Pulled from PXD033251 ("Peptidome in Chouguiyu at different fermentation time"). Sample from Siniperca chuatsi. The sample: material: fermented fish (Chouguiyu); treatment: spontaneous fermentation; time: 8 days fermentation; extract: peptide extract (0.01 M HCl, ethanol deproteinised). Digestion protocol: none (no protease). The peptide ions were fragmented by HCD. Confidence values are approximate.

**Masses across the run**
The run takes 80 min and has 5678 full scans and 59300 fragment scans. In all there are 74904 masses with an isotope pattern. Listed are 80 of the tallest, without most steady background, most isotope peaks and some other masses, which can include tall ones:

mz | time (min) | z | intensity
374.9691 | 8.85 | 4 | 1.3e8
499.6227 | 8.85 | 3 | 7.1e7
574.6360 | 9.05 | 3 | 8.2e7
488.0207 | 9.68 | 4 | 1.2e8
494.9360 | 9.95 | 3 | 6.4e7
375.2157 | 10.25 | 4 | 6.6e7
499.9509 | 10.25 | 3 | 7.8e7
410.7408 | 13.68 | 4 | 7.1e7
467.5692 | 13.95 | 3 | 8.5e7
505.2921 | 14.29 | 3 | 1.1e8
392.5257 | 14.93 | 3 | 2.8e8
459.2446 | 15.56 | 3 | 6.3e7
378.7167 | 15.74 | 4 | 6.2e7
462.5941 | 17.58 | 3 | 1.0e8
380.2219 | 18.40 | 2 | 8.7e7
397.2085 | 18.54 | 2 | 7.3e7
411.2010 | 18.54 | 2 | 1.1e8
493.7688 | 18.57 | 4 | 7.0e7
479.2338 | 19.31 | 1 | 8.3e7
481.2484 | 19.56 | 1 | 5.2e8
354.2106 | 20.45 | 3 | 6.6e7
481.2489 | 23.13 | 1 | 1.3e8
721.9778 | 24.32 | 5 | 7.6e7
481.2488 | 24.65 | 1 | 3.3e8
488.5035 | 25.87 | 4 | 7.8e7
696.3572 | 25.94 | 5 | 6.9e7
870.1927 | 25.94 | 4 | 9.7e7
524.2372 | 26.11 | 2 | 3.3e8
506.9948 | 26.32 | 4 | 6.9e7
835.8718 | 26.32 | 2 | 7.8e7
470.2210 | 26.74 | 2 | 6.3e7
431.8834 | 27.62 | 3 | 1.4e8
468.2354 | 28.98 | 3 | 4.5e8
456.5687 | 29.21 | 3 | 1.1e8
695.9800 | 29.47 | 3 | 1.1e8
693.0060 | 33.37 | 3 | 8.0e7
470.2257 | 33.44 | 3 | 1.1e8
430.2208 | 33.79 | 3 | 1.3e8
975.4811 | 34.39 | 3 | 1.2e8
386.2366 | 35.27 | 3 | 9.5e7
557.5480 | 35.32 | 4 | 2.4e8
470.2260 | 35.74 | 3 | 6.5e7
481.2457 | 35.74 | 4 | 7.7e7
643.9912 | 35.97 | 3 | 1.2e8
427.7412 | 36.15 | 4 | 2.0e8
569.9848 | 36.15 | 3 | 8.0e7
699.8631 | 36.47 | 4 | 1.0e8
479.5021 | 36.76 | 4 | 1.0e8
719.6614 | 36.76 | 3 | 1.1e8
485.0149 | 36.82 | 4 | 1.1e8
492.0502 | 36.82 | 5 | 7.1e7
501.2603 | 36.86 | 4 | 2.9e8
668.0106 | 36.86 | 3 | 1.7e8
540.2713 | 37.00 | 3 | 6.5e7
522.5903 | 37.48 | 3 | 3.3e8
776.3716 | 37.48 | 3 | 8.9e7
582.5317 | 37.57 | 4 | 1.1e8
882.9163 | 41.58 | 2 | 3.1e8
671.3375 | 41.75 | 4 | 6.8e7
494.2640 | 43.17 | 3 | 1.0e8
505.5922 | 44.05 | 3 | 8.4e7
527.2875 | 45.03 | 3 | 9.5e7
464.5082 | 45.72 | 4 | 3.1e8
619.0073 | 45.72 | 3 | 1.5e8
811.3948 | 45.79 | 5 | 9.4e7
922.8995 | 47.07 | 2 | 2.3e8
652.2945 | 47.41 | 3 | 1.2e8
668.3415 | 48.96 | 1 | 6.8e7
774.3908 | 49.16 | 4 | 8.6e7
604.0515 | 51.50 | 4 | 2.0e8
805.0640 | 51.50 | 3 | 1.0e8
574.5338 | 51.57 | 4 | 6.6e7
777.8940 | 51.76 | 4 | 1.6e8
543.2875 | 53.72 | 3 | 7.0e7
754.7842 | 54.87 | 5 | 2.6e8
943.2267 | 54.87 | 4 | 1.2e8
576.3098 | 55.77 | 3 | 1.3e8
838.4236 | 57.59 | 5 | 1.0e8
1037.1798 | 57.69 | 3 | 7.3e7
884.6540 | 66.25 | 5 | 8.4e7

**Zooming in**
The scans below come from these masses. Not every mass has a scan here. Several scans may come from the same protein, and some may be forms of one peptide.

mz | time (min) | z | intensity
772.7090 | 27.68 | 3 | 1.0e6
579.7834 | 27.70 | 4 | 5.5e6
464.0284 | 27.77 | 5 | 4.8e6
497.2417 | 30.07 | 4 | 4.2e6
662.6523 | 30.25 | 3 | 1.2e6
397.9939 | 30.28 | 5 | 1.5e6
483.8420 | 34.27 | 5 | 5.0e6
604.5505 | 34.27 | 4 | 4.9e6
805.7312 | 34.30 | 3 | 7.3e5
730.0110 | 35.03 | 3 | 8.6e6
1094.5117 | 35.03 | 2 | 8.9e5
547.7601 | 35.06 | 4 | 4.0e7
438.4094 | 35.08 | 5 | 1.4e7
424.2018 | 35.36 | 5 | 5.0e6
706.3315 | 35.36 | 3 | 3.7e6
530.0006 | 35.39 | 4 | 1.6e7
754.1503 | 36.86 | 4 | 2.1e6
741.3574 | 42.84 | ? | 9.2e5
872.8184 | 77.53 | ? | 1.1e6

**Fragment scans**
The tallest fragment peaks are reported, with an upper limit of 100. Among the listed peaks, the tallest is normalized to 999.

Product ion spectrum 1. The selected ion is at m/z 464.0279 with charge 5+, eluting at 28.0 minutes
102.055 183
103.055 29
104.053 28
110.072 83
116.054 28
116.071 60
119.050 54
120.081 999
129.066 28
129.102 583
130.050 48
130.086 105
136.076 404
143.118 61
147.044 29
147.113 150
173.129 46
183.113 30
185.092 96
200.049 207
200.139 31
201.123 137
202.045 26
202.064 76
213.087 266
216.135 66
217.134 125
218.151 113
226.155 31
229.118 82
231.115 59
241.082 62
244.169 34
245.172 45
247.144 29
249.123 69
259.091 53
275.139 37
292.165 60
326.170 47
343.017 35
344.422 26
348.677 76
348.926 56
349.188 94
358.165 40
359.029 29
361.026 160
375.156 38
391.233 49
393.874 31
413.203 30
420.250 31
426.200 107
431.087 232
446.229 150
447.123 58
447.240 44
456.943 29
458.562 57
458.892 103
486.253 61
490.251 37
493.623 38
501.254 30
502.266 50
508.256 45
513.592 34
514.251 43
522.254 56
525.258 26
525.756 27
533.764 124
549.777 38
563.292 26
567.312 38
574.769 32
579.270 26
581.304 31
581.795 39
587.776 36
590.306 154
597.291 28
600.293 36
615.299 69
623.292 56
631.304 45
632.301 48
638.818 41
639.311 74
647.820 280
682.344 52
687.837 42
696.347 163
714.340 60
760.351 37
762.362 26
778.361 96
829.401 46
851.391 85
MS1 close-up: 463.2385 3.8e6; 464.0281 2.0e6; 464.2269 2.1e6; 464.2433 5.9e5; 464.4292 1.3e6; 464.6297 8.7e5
Peptide call: YKVEEEFPDLSKHNNHMAK (confidence 0.99)
Identified fragments: 102.055: immonium E, 104.053: immonium M, 110.072: immonium H, 120.081: immonium F, 129.102: y1-H2O, 130.086: y1-NH3, 136.076: immonium Y, 147.113: y1, 185.092: internal PD-CO, 200.139: y2-H2O, 201.123: y2-NH3, 213.087: internal PD, 216.135: internal SK, 218.151: y2, 229.118: internal VE, 241.082: internal EE-H2O, 259.091: internal EE, 275.139: b2-NH3, 292.165: b2, 326.170: internal PDL, 349.188: y3, 391.233: b3, 393.874: y10³⁺, 413.203: internal PDLS, 426.200: y7²⁺, 486.253: y4, 490.251: y8²⁺, 502.266: b4-H2O, 513.592: y13³⁺, 525.258: y9-NH3²⁺, 525.756: y9-NH3²⁺ isotope, 533.764: y9²⁺, 581.304: y10-H2O²⁺, 581.795: y10-NH3²⁺, 590.306: y10²⁺, 600.293: y5, 631.304: b5-H2O, 632.301: b5-NH3, 638.818: y11-H2O²⁺, 639.311: y11-NH3²⁺, 647.820: y11²⁺, 687.837: y12-NH3²⁺, 696.347: y12²⁺, 714.340: y6, 760.351: b6-H2O, 778.361: b6, 851.391: y7

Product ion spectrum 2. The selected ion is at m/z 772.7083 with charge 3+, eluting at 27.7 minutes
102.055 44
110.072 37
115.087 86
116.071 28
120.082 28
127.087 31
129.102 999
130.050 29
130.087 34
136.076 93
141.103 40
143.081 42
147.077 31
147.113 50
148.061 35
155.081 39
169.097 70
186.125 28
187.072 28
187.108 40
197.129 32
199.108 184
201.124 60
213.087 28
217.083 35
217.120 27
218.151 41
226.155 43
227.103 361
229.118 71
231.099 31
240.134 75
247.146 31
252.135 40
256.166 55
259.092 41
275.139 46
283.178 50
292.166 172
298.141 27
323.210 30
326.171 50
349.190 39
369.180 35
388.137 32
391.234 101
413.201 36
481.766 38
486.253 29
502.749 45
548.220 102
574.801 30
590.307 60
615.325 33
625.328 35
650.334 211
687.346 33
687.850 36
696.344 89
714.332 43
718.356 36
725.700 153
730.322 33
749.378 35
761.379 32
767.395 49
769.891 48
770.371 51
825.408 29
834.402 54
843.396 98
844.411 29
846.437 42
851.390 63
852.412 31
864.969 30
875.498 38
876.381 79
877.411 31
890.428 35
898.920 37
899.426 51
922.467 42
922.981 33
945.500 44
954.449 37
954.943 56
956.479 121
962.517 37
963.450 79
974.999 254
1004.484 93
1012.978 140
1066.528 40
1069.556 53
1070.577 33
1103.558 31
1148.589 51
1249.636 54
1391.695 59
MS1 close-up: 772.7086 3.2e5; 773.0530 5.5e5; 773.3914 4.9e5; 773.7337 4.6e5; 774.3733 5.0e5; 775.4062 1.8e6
The same neutral mass as scan 1, at another charge and at about the same time. Shared peaks include scan 1's y1, y2, y3, y4, y6, y7, y10²⁺ and y12²⁺.
Peptide call: YKVEEEFPDLSKHNNHMAK (confidence 0.99)
Identified fragments: 102.055: immonium E, 110.072: immonium H, 120.082: immonium F, 129.102: y1-H2O, 130.087: y1-NH3, 136.076: immonium Y, 147.113: y1, 201.124: y2-NH3, 218.151: y2, 275.139: b2-NH3, 292.166: b2, 326.171: internal PDL, 349.190: y3, 388.137: internal EEE, 391.234: b3, 413.201: internal PDLS, 486.253: y4, 502.749: b8-H2O²⁺, 590.307: y10²⁺, 687.346: y12-H2O²⁺, 687.850: y12-H2O²⁺ isotope, 696.344: y12²⁺, 714.332: y6, 718.356: y18³⁺, 761.379: y13-NH3²⁺, 769.891: y13²⁺, 825.408: y14-H2O²⁺, 834.402: y14²⁺, 851.390: y7, 898.920: y15²⁺, 899.426: y15²⁺ isotope, 954.449: y16-H2O²⁺, 954.943: y16-NH3²⁺, 963.450: y16²⁺, 1004.484: b8-H2O, 1012.978: y17²⁺, 1066.528: y9, 1391.695: y12

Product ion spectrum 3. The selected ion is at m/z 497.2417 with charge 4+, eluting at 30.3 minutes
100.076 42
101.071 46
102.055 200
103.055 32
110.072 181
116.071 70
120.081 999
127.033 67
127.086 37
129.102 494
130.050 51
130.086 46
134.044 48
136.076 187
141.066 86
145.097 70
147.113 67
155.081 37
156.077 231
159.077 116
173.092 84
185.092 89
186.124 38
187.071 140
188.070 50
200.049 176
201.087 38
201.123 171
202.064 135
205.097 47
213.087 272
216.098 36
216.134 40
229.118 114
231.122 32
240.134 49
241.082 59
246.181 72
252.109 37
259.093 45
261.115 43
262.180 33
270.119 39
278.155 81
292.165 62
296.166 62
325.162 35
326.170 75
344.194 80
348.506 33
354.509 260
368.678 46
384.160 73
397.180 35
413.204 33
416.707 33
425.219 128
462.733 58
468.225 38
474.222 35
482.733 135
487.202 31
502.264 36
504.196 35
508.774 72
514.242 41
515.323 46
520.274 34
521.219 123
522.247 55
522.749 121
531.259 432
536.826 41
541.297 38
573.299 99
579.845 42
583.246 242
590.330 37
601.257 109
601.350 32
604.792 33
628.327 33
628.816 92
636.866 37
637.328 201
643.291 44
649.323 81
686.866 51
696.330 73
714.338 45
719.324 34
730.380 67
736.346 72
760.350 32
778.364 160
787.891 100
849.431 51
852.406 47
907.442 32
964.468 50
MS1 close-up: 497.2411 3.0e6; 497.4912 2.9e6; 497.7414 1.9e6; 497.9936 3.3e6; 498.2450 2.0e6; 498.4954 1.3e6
Against scan 2, the neutral mass is about 330.17 Da lighter. The peaks in common include scan 2's b2. Shifted by that mass, divided by the ion's charge: that scan's y6 to 384.160 (y3 here), y7 to 521.219 (y4 here), y9 to 736.346 (y6 here), y10²⁺ to 425.219 (y7²⁺ here), y12²⁺ to 531.259 (y9²⁺ here).
Peptide call: YKVEEEFPDLSKHNNH (confidence 0.98)
Identified fragments: 102.055: immonium E, 110.072: immonium H, 120.081: immonium F, 136.076: immonium Y, 156.077: y1, 185.092: internal PD-CO, 201.123: internal LS, 213.087: internal PD, 216.134: internal SK, 229.118: internal VE, 241.082: internal EE-H2O, 252.109: y2-H2O, 259.093: internal EE, 261.115: y4²⁺, 270.119: y2, 292.165: b2, 325.162: b5²⁺, 326.170: internal PDL, 354.509: y9³⁺, 368.678: y6²⁺, 384.160: y3, 413.204: internal PDLS, 416.707: y7-NH3²⁺, 425.219: y7²⁺, 474.222: y8-NH3²⁺, 482.733: y8²⁺, 487.202: internal VEEE, 502.264: b4-H2O, 504.196: y4-NH3, 520.274: b4, 521.219: y4, 522.247: y9-H2O²⁺, 522.749: y9-NH3²⁺, 531.259: y9²⁺, 541.297: internal PDLSK, 604.792: y10²⁺, 649.323: b5, 719.324: y6-NH3, 736.346: y6, 760.350: b6-H2O, 778.364: b6, 849.431: y7, 964.468: y8

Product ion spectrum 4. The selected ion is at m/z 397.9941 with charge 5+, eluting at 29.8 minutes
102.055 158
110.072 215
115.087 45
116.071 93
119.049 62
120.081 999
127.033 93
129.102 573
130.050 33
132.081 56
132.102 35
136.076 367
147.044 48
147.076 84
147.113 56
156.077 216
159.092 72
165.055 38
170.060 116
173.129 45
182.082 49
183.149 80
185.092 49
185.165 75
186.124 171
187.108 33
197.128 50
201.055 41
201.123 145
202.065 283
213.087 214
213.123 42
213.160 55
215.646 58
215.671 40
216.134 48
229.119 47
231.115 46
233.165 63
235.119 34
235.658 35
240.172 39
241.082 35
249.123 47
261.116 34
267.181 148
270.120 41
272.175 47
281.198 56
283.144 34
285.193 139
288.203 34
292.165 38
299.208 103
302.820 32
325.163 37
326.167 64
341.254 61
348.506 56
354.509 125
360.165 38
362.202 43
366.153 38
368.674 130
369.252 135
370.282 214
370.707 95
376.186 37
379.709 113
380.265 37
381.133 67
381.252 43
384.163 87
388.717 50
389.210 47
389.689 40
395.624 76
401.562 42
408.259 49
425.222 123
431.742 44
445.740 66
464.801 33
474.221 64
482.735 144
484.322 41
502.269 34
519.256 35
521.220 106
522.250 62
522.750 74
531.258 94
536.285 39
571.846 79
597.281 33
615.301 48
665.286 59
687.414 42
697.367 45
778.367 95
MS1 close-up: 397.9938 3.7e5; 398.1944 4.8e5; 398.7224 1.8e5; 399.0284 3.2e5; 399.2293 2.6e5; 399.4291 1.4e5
Same neutral mass as scan 3, in a different charge state and at about the same time. Shared peaks include that scan's y3, y4, y4²⁺, y6²⁺, y7²⁺, y8²⁺, y9²⁺ and y9³⁺.
Peptide call: YKVEEEFPDLSKHNNH (confidence 0.99)
Identified fragments: 102.055: immonium E, 110.072: immonium H, 120.081: immonium F, 136.076: immonium Y, 156.077: y1, 261.116: y4²⁺, 270.120: y2, 292.165: b2, 325.163: b5²⁺, 354.509: y9³⁺, 360.165: y6-NH3²⁺, 366.153: y3-H2O, 368.674: y6²⁺, 384.163: y3, 389.689: b6²⁺, 425.222: y7²⁺, 474.221: y8-NH3²⁺, 482.735: y8²⁺, 502.269: b4-H2O, 521.220: y4, 522.250: y9-H2O²⁺, 522.750: y9-NH3²⁺, 531.258: y9²⁺, 778.367: b6

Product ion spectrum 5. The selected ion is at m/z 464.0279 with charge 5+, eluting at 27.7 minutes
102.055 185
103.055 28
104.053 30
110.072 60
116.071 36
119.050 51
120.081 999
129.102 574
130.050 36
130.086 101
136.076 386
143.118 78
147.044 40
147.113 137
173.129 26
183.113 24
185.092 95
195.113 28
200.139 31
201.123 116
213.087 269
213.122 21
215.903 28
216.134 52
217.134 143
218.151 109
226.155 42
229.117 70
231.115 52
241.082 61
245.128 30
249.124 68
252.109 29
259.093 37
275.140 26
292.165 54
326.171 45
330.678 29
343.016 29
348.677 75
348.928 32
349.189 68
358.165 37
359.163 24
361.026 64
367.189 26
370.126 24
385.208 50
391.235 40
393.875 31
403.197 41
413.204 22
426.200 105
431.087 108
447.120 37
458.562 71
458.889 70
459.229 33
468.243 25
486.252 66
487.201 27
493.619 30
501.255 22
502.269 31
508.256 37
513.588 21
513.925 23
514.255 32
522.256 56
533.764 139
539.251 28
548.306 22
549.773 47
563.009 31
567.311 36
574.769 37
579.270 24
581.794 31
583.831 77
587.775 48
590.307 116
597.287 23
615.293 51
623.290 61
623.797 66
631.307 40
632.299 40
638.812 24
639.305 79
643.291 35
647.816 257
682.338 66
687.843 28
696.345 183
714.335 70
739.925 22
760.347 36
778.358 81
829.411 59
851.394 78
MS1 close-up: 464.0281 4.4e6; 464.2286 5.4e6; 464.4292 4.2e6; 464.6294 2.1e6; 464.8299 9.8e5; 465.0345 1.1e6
The same precursor as scan 1 and at about the same time. Shared peaks include scan 1's y7, y7²⁺, y9²⁺, y10²⁺, y10³⁺, y11²⁺, y12²⁺ and y13³⁺.
Peptide call: YKVEEEFPDLSKHNNHMAK (confidence 0.99)
Identified fragments: 102.055: immonium E, 104.053: immonium M, 110.072: immonium H, 120.081: immonium F, 129.102: y1-H2O, 130.086: y1-NH3, 136.076: immonium Y, 147.113: y1, 185.092: internal PD-CO, 200.139: y2-H2O, 201.123: y2-NH3, 213.087: internal PD, 216.134: internal SK, 217.134: internal FP-CO, 218.151: y2, 229.117: internal VE, 241.082: internal EE-H2O, 245.128: internal FP, 252.109: internal HN, 259.093: internal EE, 275.140: b2-NH3, 292.165: b2, 326.171: internal PDL, 349.189: y3, 391.235: b3, 393.875: y10³⁺, 413.204: internal PDLS, 426.200: y7²⁺, 486.252: y4, 487.201: internal VEEE, 502.269: b4-H2O, 513.588: y13³⁺, 513.925: y13³⁺ isotope, 514.255: y13³⁺ 2nd isotope, 533.764: y9²⁺, 581.794: y10-NH3²⁺, 590.307: y10²⁺, 631.307: b5-H2O, 632.299: b5-NH3, 638.812: y11-H2O²⁺, 639.305: y11-NH3²⁺, 647.816: y11²⁺, 687.843: y12-NH3²⁺, 696.345: y12²⁺, 714.335: y6, 760.347: b6-H2O, 778.358: b6, 851.394: y7

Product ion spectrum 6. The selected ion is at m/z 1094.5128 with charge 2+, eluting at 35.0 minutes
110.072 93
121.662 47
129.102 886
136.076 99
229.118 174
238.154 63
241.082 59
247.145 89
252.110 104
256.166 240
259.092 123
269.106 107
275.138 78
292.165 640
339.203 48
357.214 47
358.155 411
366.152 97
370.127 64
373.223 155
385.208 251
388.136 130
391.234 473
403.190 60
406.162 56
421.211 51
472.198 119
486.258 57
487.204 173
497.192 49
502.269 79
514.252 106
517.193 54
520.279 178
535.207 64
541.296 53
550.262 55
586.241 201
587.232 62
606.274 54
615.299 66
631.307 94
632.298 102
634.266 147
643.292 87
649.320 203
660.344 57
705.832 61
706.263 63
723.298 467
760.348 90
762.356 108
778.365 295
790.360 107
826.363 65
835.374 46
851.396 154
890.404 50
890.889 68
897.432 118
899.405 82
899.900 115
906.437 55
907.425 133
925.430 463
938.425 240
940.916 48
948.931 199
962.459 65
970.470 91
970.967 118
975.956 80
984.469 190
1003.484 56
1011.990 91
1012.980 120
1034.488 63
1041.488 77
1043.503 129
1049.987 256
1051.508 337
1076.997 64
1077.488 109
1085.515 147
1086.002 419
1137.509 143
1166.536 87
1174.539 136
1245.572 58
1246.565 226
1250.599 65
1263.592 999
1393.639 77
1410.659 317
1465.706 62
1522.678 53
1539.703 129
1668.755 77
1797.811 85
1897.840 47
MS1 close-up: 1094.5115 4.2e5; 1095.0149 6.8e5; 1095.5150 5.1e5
Relative to scan 2, the neutral mass is about 128.09 Da lighter. Recurring here: scan 2's b2 and b3. Shifted by that mass: scan 2's y4 to 358.155 (y3 here), y6 to 586.241 (y5 here), y7 to 723.298 (y6 here), y9 to 938.425 (y8 here), y12 to 1263.592 (y11 here).
Peptide call: YKVEEEFPDLSKHNNHMA (confidence 0.99)
Identified fragments: 110.072: immonium H, 136.076: immonium Y, 229.118: internal VE, 241.082: internal EE-H2O, 252.110: internal HN, 259.092: internal EE, 269.106: internal HM, 275.138: b2-NH3, 292.165: b2, 339.203: internal KVE-H2O, 357.214: internal KVE, 358.155: y3, 366.152: internal HNN, 370.127: internal EEE-H2O, 373.223: b3-H2O, 388.136: internal EEE, 391.234: b3, 406.162: internal EEF, 472.198: y4, 486.258: internal KVEE, 487.204: internal VEEE, 497.192: internal NNHM, 502.269: b4-H2O, 520.279: b4, 535.207: internal EEEF, 541.296: internal PDLSK, 586.241: y5, 631.307: b5-H2O, 632.298: y11²⁺, 649.320: b5, 705.832: y12²⁺, 723.298: y6, 760.348: b6-H2O, 778.365: b6, 826.363: y14-NH3²⁺, 851.396: y7, 890.889: y15-NH3²⁺, 897.432: a7, 899.405: y15²⁺, 899.900: y15²⁺ isotope, 907.425: b7-H2O, 925.430: b7, 938.425: y8, 948.931: y16²⁺, 975.956: b16-NH3²⁺, 984.469: b16²⁺, 1012.980: y17²⁺, 1034.488: y9-NH3, 1049.987: b17²⁺, 1051.508: y9, 1085.515: parent-H2O²⁺, 1086.002: parent-NH3²⁺, 1137.509: b9, 1166.536: y10, 1245.572: y11-H2O, 1246.565: y11-NH3, 1250.599: b10, 1263.592: y11, 1393.639: y12-NH3, 1410.659: y12, 1522.678: y13-NH3, 1539.703: y13, 1668.755: y14

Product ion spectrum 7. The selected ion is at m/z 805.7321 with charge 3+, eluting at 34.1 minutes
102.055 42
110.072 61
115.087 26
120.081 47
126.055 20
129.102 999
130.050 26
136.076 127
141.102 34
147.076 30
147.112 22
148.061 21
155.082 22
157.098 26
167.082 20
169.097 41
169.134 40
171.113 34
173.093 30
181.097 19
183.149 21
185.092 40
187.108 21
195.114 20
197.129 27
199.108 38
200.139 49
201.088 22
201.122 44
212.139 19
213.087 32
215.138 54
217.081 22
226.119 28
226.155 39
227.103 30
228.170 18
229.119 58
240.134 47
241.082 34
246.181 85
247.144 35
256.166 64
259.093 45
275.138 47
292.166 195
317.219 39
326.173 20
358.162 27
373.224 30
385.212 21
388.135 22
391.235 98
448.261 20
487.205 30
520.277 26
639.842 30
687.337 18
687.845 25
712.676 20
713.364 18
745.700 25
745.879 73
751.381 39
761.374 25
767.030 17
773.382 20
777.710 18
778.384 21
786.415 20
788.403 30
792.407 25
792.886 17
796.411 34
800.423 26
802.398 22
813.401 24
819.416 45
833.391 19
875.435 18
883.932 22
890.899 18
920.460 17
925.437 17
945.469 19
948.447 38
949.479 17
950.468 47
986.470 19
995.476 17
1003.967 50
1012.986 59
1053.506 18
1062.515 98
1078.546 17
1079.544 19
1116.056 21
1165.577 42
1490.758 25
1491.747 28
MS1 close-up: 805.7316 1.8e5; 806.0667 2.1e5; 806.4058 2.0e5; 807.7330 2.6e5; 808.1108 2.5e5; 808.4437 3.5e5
Relative to scan 1, this peptide measures about 99.07 Da heavier. Shared peaks include that scan's b2 and b3. Moved by the same mass: scan 1's y1 to 246.181 (y2 here), y2 to 317.219 (y3 here), y3 to 448.261 (y4 here), y6 to 813.401 (y7 here), y7 to 950.468 (y8 here).
Peptide call: YKVEEEFPDLSKHNNHMAKV (confidence 0.99)
Identified fragments: 102.055: immonium E, 110.072: immonium H, 120.081: immonium F, 136.076: immonium Y, 228.170: y2-H2O, 246.181: y2, 275.138: b2-NH3, 292.166: b2, 317.219: y3, 326.173: internal PDL, 358.162: internal VEE, 373.224: b3-H2O, 388.135: internal EEE, 391.235: b3, 448.261: y4, 487.205: internal VEEE, 520.277: b4, 639.842: y11²⁺, 745.879: y13²⁺, 751.381: y19³⁺, 792.886: b13-H2O²⁺, 813.401: y7, 819.416: y14²⁺, 875.435: y15-NH3²⁺, 883.932: y15²⁺, 925.437: b7, 948.447: y16²⁺, 950.468: y8, 1003.967: y17-H2O²⁺, 1012.986: y17²⁺, 1053.506: y18-H2O²⁺, 1062.515: y18²⁺, 1078.546: y9, 1079.544: y9 isotope, 1165.577: y10, 1490.758: y13

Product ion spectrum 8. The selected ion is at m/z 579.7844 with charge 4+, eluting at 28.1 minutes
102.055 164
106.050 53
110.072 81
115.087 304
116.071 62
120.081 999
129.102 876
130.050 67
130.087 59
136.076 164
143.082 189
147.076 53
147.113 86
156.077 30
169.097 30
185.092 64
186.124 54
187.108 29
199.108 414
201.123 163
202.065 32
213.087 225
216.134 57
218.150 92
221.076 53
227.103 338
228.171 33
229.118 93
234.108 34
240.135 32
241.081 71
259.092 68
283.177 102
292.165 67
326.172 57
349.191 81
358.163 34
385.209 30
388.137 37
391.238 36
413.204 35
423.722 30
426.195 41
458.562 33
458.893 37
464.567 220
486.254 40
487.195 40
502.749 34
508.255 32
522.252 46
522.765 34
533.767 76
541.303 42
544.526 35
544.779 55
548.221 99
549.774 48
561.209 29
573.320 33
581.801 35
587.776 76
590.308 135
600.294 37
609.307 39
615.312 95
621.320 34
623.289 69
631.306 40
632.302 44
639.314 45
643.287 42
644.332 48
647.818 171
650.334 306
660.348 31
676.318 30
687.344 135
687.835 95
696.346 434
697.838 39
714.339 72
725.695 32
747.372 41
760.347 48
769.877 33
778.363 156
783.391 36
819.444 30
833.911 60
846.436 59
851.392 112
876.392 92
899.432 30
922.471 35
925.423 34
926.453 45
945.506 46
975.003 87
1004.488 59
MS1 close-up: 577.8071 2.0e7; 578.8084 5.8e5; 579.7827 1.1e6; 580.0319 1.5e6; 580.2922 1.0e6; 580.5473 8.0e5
The same neutral mass as scan 1, at another charge and at about the same time. Shared peaks include scan 1's y5, y6, y7, y7²⁺, y9²⁺, y10²⁺, y11²⁺ and y12²⁺.
Peptide call: YKVEEEFPDLSKHNNHMAK (confidence 0.99)
Identified fragments: 102.055: immonium E, 110.072: immonium H, 120.081: immonium F, 129.102: y1-H2O, 130.087: y1-NH3, 136.076: immonium Y, 147.113: y1, 185.092: internal PD-CO, 201.123: y2-NH3, 213.087: internal PD, 216.134: internal SK, 218.150: y2, 228.171: internal KV, 229.118: internal VE, 241.081: internal EE-H2O, 259.092: internal EE, 292.165: b2, 326.172: internal PDL, 349.191: y3, 358.163: internal VEE, 388.137: internal EEE, 391.238: b3, 413.204: internal PDLS, 426.195: y7²⁺, 464.567: y12³⁺, 486.254: y4, 502.749: b8-H2O²⁺, 533.767: y9²⁺, 581.801: y10-NH3²⁺, 590.308: y10²⁺, 600.294: y5, 631.306: b5-H2O, 632.302: b5-NH3, 639.314: y11-NH3²⁺, 647.818: y11²⁺, 687.344: y12-H2O²⁺, 687.835: y12-NH3²⁺, 696.346: y12²⁺, 714.339: y6, 760.347: b6-H2O, 769.877: y13²⁺, 778.363: b6, 851.392: y7, 925.423: b7, 1004.488: b8-H2O

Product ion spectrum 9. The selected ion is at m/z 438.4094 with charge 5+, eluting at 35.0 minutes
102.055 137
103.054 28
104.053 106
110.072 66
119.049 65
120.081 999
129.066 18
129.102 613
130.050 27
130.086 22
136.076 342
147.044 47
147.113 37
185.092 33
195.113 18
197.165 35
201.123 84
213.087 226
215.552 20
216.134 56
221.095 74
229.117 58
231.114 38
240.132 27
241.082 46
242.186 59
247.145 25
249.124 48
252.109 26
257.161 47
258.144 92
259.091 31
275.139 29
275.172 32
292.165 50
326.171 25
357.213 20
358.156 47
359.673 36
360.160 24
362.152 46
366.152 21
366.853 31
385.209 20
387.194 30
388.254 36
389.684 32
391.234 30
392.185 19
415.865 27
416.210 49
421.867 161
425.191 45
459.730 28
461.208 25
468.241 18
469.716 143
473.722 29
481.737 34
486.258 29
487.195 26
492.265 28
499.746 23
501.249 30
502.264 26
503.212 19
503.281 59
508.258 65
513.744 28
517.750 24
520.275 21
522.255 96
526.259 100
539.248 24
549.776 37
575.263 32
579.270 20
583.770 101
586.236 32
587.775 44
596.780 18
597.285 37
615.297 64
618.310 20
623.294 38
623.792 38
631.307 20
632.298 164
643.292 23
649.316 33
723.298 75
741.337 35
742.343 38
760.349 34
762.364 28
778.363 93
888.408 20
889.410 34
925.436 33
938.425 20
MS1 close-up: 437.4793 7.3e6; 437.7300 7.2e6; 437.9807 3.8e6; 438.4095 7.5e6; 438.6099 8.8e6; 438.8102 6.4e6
Same neutral mass as scan 6, in a different charge state and at about the same time. Recurring here: that scan's b5, b6, b7, y3, y5, y6, y8 and y11²⁺.
Peptide call: YKVEEEFPDLSKHNNHMA (confidence 0.99)
Identified fragments: 102.055: immonium E, 104.053: immonium M, 110.072: immonium H, 120.081: immonium F, 136.076: immonium Y, 185.092: internal PD-CO, 201.123: internal LS, 213.087: internal PD, 216.134: internal SK, 221.095: y2, 229.117: internal VE, 241.082: internal EE-H2O, 252.109: internal HN, 259.091: internal EE, 275.139: b2-NH3, 292.165: b2, 326.171: internal PDL, 357.213: internal KVE, 358.156: y3, 362.152: y6²⁺, 366.152: internal HNN, 389.684: b6²⁺, 391.234: b3, 421.867: y11³⁺, 461.208: y8-NH3²⁺, 469.716: y8²⁺, 486.258: internal KVEE, 502.264: b4-H2O, 503.212: internal EEFP, 517.750: y9-NH3²⁺, 520.275: b4, 526.259: y9²⁺, 575.263: y10-NH3²⁺, 583.770: y10²⁺, 586.236: y5, 623.294: y11-H2O²⁺, 623.792: y11-H2O²⁺ isotope, 631.307: b5-H2O, 632.298: y11²⁺, 649.316: b5, 723.298: y6, 760.349: b6-H2O, 778.363: b6, 925.436: b7, 938.425: y8

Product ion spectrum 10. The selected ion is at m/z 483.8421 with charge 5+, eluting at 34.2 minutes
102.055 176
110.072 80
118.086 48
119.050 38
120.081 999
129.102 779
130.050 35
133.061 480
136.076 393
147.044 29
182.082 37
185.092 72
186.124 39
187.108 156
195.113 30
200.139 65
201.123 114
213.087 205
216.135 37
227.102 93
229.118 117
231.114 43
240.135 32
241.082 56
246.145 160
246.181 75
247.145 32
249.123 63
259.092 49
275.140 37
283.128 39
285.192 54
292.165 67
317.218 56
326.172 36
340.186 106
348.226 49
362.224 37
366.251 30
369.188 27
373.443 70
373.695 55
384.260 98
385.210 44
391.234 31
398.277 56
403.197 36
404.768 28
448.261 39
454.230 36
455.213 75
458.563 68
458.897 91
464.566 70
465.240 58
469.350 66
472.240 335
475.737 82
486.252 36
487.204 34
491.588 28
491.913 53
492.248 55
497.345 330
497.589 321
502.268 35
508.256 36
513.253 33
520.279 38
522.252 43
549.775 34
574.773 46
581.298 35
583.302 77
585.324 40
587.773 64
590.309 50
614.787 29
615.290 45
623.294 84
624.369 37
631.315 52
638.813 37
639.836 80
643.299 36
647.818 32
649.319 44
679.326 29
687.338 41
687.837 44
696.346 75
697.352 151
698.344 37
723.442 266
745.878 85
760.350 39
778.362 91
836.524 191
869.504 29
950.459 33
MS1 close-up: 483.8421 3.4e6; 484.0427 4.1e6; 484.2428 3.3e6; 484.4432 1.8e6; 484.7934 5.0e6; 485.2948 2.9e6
Same neutral mass as scan 7, in a different charge state and at about the same time. The peaks in common include scan 7's b3, b4, y2, y3, y4, y8, y11²⁺ and y13²⁺.
Peptide call: YKVEEEFPDLSKHNNHMAKV (confidence 0.99)
Identified fragments: 102.055: immonium E, 110.072: immonium H, 118.086: y1, 120.081: immonium F, 136.076: immonium Y, 246.181: y2, 275.140: b2-NH3, 292.165: b2, 317.218: y3, 326.172: internal PDL, 391.234: b3, 448.261: y4, 465.240: y12³⁺, 475.737: y8²⁺, 487.204: internal VEEE, 497.589: y13³⁺, 502.268: b4-H2O, 520.279: b4, 583.302: y10²⁺, 585.324: y5, 631.315: b5-H2O, 639.836: y11²⁺, 649.319: b5, 697.352: y12²⁺, 745.878: y13²⁺, 760.350: b6-H2O, 778.362: b6, 950.459: y8

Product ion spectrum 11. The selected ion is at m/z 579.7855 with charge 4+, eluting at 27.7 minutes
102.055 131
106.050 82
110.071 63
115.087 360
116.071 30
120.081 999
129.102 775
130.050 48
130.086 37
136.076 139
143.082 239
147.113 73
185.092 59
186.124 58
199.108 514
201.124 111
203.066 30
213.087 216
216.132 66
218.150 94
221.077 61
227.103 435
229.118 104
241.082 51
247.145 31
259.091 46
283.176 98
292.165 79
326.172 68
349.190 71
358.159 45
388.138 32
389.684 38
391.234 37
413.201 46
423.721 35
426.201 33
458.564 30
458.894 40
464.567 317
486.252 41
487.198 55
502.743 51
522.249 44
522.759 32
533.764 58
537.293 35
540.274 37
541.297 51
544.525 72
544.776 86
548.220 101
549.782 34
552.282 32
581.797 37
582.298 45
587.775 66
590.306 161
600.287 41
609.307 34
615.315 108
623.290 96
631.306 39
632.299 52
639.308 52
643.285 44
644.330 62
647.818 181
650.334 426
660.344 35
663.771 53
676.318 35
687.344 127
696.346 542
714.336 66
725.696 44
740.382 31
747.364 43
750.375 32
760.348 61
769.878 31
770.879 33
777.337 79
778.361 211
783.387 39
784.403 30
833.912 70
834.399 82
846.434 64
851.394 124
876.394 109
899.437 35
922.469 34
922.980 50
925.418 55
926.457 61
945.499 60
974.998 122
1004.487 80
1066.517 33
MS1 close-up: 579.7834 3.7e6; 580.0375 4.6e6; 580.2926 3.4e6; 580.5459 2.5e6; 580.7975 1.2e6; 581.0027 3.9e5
Same precursor as scan 8 and at about the same time. Recurring here: scan 8's y7, y7²⁺, y9²⁺, y10²⁺, y11²⁺, y12²⁺, y12³⁺ and y13²⁺.
Peptide call: YKVEEEFPDLSKHNNHMAK (confidence 0.99)
Identified fragments: 102.055: immonium E, 110.071: immonium H, 120.081: immonium F, 129.102: y1-H2O, 130.086: y1-NH3, 136.076: immonium Y, 147.113: y1, 185.092: internal PD-CO, 201.124: y2-NH3, 213.087: internal PD, 216.132: internal SK, 218.150: y2, 229.118: internal VE, 241.082: internal EE-H2O, 259.091: internal EE, 292.165: b2, 326.172: internal PDL, 349.190: y3, 358.159: internal VEE, 388.138: internal EEE, 389.684: b6²⁺, 391.234: b3, 413.201: internal PDLS, 426.201: y7²⁺, 464.567: y12³⁺, 486.252: y4, 502.743: b8-H2O²⁺, 533.764: y9²⁺, 541.297: internal PDLSK, 581.797: y10-NH3²⁺, 582.298: y10-NH3²⁺ isotope, 590.306: y10²⁺, 600.287: y5, 631.306: b5-H2O, 632.299: b5-NH3, 639.308: y11-NH3²⁺, 647.818: y11²⁺, 687.344: y12-H2O²⁺, 696.346: y12²⁺, 714.336: y6, 760.348: b6-H2O, 769.878: y13²⁺, 778.361: b6, 834.399: y14²⁺, 851.394: y7, 1066.517: y9

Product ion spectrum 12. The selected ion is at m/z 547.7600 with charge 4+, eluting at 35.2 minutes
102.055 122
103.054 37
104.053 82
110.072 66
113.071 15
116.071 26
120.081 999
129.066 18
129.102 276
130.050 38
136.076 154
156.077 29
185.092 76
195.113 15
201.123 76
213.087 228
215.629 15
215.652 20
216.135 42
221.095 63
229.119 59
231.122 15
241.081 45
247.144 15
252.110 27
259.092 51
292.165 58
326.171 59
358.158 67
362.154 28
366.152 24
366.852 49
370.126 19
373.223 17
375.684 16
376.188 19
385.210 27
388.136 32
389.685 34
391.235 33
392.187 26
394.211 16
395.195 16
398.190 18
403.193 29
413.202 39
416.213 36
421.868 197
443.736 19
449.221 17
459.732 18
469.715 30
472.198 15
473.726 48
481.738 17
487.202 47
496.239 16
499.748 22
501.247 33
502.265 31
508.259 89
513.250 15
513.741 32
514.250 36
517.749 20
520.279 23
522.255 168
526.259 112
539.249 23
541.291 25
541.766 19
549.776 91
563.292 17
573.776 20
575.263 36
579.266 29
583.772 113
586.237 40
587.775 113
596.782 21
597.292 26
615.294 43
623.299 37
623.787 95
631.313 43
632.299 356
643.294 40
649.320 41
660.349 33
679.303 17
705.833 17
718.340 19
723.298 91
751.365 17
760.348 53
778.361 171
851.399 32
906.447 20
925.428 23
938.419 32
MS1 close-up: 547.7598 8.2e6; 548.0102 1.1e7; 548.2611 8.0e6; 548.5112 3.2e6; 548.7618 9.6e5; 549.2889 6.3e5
Same neutral mass as scan 6, at another charge and at about the same time. The peaks in common include that scan's y3, y4, y5, y6, y7, y8, y11²⁺ and y12²⁺.
Peptide call: YKVEEEFPDLSKHNNHMA (confidence 0.99)
Identified fragments: 102.055: immonium E, 104.053: immonium M, 110.072: immonium H, 120.081: immonium F, 136.076: immonium Y, 185.092: internal PD-CO, 201.123: internal LS, 213.087: internal PD, 216.135: internal SK, 221.095: y2, 229.119: internal VE, 241.081: internal EE-H2O, 252.110: internal HN, 259.092: internal EE, 292.165: b2, 326.171: internal PDL, 358.158: y3, 362.154: y6²⁺, 366.152: internal HNN, 370.126: internal EEE-H2O, 373.223: b3-H2O, 388.136: internal EEE, 389.685: b6²⁺, 391.235: b3, 413.202: internal PDLS, 421.868: y11³⁺, 469.715: y8²⁺, 472.198: y4, 487.202: internal VEEE, 502.265: b4-H2O, 517.749: y9-NH3²⁺, 520.279: b4, 526.259: y9²⁺, 575.263: y10-NH3²⁺, 583.772: y10²⁺, 586.237: y5, 623.299: y11-H2O²⁺, 623.787: y11-NH3²⁺, 631.313: b5-H2O, 632.299: y11²⁺, 649.320: b5, 705.833: y12²⁺, 723.298: y6, 760.348: b6-H2O, 778.361: b6, 851.399: y7, 925.428: b7, 938.419: y8

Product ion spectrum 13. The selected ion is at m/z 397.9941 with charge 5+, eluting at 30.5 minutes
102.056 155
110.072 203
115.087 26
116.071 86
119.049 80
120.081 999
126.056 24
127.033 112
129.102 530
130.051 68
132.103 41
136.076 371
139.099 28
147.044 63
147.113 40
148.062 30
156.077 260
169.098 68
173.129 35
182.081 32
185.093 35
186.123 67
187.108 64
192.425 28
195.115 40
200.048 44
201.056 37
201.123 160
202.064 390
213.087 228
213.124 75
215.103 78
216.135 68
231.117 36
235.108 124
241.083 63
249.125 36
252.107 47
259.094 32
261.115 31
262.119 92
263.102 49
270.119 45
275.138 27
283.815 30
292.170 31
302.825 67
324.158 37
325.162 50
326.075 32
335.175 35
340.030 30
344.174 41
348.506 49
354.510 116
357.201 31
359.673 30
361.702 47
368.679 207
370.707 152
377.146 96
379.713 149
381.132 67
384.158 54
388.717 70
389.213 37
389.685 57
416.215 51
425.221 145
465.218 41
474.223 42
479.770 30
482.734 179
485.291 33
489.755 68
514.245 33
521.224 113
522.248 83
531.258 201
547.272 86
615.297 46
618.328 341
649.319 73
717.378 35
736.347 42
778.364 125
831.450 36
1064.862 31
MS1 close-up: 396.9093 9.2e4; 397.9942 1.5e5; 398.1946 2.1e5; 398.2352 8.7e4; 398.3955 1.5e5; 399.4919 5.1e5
Same precursor as scan 4. The peaks in common include that scan's y3, y4, y4²⁺, y6²⁺, y7²⁺, y8²⁺, y9²⁺ and y9³⁺.
Peptide call: YKVEEEFPDLSKHNNH (confidence 0.99)
Identified fragments: 102.056: immonium E, 110.072: immonium H, 120.081: immonium F, 136.076: immonium Y, 156.077: y1, 173.129: internal LS-CO, 185.093: internal PD-CO, 201.123: internal LS, 213.087: internal PD, 216.135: internal SK, 241.083: internal EE-H2O, 252.107: y2-H2O, 259.094: internal EE, 261.115: y4²⁺, 270.119: y2, 275.138: b2-NH3, 283.815: y7³⁺, 292.170: b2, 325.162: b5²⁺, 354.510: y9³⁺, 359.673: y6-H2O²⁺, 368.679: y6²⁺, 384.158: y3, 389.685: b6²⁺, 416.215: y7-H2O²⁺, 425.221: y7²⁺, 474.223: y8-NH3²⁺, 482.734: y8²⁺, 521.224: y4, 522.248: y9-H2O²⁺, 531.258: y9²⁺, 649.319: b5, 736.347: y6, 778.364: b6

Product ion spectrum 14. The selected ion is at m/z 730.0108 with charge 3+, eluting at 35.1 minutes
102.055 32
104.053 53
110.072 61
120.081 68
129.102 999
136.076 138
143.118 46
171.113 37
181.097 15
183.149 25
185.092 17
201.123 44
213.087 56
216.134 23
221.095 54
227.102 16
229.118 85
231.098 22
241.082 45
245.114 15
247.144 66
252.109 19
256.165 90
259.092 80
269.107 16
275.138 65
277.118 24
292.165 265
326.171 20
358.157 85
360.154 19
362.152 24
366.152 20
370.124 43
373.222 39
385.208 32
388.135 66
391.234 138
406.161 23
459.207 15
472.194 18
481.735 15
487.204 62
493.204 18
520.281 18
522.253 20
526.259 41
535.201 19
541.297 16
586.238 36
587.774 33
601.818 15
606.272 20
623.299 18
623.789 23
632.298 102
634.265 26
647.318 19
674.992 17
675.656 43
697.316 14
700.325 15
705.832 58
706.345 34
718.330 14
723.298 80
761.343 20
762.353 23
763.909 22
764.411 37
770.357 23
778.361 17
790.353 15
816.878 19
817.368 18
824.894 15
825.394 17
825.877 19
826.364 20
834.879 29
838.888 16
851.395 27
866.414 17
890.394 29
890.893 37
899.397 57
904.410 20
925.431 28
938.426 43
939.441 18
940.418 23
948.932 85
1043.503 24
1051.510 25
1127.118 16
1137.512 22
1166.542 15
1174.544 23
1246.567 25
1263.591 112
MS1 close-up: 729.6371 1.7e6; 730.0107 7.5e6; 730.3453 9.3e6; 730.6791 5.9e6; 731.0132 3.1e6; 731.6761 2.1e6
The same neutral mass as scan 9, in a different charge state and at about the same time. Shared peaks include scan 9's y2, y3, y5, y6, y6²⁺, y8, y9²⁺ and y11²⁺.
Peptide call: YKVEEEFPDLSKHNNHMA (confidence 0.99)
Identified fragments: 102.055: immonium E, 104.053: immonium M, 110.072: immonium H, 120.081: immonium F, 136.076: immonium Y, 185.092: internal PD-CO, 201.123: internal LS, 213.087: internal PD, 216.134: internal SK, 221.095: y2, 229.118: internal VE, 231.098: internal EE-CO, 241.082: internal EE-H2O, 252.109: internal HN, 259.092: internal EE, 269.107: internal HM, 275.138: b2-NH3, 277.118: internal EF, 292.165: b2, 326.171: internal PDL, 358.157: y3, 360.154: internal FPD, 362.152: y6²⁺, 366.152: internal HNN, 370.124: internal EEE-H2O, 373.222: b3-H2O, 388.135: internal EEE, 391.234: b3, 406.161: internal EEF, 472.194: y4, 487.204: internal VEEE, 520.281: b4, 526.259: y9²⁺, 535.201: internal EEEF, 541.297: internal PDLSK, 586.238: y5, 623.299: y11-H2O²⁺, 623.789: y11-NH3²⁺, 632.298: y11²⁺, 675.656: y17³⁺, 697.316: y12-NH3²⁺, 705.832: y12²⁺, 723.298: y6, 770.357: y13²⁺, 778.361: b6, 825.877: y14-H2O²⁺, 826.364: y14-NH3²⁺, 834.879: y14²⁺, 851.395: y7, 890.394: y15-H2O²⁺, 890.893: y15-H2O²⁺ isotope, 899.397: y15²⁺, 925.431: b7, 938.426: y8, 940.418: y16-NH3²⁺, 948.932: y16²⁺, 1051.510: y9, 1137.512: b9, 1166.542: y10, 1246.567: y11-NH3, 1263.591: y11

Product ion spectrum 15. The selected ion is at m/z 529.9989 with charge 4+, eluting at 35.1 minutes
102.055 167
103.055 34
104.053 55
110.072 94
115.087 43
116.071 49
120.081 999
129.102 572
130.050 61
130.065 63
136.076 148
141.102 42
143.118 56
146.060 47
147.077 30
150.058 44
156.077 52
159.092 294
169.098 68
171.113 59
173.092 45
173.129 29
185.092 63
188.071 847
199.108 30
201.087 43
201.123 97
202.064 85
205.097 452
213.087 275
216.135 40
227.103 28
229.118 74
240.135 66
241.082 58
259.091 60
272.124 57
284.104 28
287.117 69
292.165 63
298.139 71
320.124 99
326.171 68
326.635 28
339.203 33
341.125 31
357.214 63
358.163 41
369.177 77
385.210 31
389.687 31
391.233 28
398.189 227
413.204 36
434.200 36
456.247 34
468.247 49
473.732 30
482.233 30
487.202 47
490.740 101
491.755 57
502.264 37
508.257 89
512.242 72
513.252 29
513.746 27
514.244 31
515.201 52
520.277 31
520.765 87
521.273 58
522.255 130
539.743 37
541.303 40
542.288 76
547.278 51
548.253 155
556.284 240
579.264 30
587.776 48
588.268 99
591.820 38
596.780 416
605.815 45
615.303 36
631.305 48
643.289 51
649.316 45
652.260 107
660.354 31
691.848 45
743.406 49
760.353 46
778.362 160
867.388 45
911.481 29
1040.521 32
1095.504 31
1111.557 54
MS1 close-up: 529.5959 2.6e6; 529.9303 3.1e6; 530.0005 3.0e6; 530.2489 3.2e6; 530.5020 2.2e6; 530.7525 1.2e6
Against scan 14, the neutral mass is about 71.04 Da lighter. Shared peaks include that scan's b2, b3, b4 and b6. Shifted by that mass, divided by the ion's charge: scan 14's y3 to 287.117 (y2 here), y5 to 515.201 (y4 here), y6 to 652.260 (y5 here), y6²⁺ to 326.635 (y5²⁺ here), y8 to 867.388 (y7 here).
Peptide call: YKVEEEFPDLSKHNNHM (confidence 0.99)
Identified fragments: 102.055: immonium E, 104.053: immonium M, 110.072: immonium H, 120.081: immonium F, 136.076: immonium Y, 150.058: y1, 287.117: y2, 292.165: b2, 326.171: internal PDL, 326.635: y5²⁺, 358.163: internal VEE, 389.687: b6²⁺, 391.233: b3, 398.189: y10³⁺, 413.204: internal PDLS, 434.200: y7²⁺, 482.233: y8-NH3²⁺, 487.202: internal VEEE, 490.740: y8²⁺, 502.264: b4-H2O, 515.201: y4, 520.277: b4, 539.743: y9-NH3²⁺, 548.253: y9²⁺, 587.776: y10-H2O²⁺, 588.268: y10-NH3²⁺, 596.780: y10²⁺, 631.305: b5-H2O, 649.316: b5, 652.260: y5, 760.353: b6-H2O, 778.362: b6, 867.388: y7, 1095.504: y9
Looks chimeric with: KEVKEEPAEAVGDW [z=3] - 205.097: y1, 320.124: y2, 357.214: b3, 911.481: b8, 1040.521: b9, 1111.557: b10

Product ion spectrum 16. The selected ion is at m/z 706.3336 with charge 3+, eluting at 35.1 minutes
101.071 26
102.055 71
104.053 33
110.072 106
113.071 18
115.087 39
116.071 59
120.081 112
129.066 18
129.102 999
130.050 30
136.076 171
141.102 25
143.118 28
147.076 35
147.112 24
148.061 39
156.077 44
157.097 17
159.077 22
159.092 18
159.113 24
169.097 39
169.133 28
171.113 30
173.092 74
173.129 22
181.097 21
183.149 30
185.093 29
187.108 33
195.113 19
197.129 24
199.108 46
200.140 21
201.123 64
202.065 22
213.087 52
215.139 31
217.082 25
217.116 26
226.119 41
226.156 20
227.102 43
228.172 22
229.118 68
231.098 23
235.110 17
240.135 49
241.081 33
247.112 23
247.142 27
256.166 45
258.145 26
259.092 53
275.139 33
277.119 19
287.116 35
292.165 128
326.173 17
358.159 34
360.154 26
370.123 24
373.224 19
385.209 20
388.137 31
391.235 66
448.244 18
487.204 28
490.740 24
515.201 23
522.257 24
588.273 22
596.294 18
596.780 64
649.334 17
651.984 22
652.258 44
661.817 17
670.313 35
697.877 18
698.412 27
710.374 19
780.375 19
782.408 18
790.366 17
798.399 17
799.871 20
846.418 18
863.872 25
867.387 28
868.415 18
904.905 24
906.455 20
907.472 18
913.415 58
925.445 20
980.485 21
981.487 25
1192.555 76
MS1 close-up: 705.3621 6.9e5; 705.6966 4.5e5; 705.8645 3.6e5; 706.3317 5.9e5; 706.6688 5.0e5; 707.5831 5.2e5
Same neutral mass as scan 15, in a different charge state and at about the same time. Shared peaks include scan 15's b2, b3, y2, y4, y5, y7, y8²⁺ and y10²⁺.
Peptide call: YKVEEEFPDLSKHNNHM (confidence 0.99)
Identified fragments: 102.055: immonium E, 104.053: immonium M, 110.072: immonium H, 120.081: immonium F, 136.076: immonium Y, 275.139: b2-NH3, 287.116: y2, 292.165: b2, 326.173: internal PDL, 358.159: internal VEE, 360.154: internal FPD, 370.123: internal EEE-H2O, 373.224: b3-H2O, 388.137: internal EEE, 391.235: b3, 487.204: internal VEEE, 490.740: y8²⁺, 515.201: y4, 588.273: y10-NH3²⁺, 596.780: y10²⁺, 652.258: y5, 670.313: y11²⁺, 863.872: y14²⁺, 867.387: y7, 904.905: y15-NH3²⁺, 913.415: y15²⁺, 925.445: b7, 980.485: y8, 981.487: y8 isotope, 1192.555: y10

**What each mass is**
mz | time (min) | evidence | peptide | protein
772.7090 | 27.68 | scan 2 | YKVEEEFPDLSKHNNHMAK | creatine kinase (C7ASM1)
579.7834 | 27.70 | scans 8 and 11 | YKVEEEFPDLSKHNNHMAK | creatine kinase (C7ASM1)
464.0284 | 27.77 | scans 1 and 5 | YKVEEEFPDLSKHNNHMAK | creatine kinase (C7ASM1)
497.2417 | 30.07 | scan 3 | YKVEEEFPDLSKHNNH | creatine kinase (C7ASM1)
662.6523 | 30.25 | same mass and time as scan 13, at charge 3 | YKVEEEFPDLSKHNNH | creatine kinase (C7ASM1)
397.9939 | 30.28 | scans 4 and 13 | YKVEEEFPDLSKHNNH | creatine kinase (C7ASM1)
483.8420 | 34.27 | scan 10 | YKVEEEFPDLSKHNNHMAKV | creatine kinase (C7ASM1)
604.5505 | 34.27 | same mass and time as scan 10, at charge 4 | YKVEEEFPDLSKHNNHMAKV | creatine kinase (C7ASM1)
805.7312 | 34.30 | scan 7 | YKVEEEFPDLSKHNNHMAKV | creatine kinase (C7ASM1)
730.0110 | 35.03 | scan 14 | YKVEEEFPDLSKHNNHMA | creatine kinase (C7ASM1)
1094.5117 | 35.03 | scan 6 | YKVEEEFPDLSKHNNHMA | creatine kinase (C7ASM1)
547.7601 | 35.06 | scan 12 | YKVEEEFPDLSKHNNHMA | creatine kinase (C7ASM1)
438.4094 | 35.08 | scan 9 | YKVEEEFPDLSKHNNHMA | creatine kinase (C7ASM1)
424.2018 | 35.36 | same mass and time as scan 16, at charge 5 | YKVEEEFPDLSKHNNHM | creatine kinase (C7ASM1)
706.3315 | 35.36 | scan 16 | YKVEEEFPDLSKHNNHM | creatine kinase (C7ASM1)
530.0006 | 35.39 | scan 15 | YKVEEEFPDLSKHNNHM | creatine kinase (C7ASM1)
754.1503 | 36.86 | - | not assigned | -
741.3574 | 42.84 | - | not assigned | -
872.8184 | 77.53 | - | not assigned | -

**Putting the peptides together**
- Scans 1, 2, 3, 4, 5, 6, 7, 8, 9, 10, 11, 12, 13, 14, 15 and 16: 5 peptides of creatine kinase (C7ASM1, Siniperca chuatsi). These scans cover residues 14-33 of its 381 residues.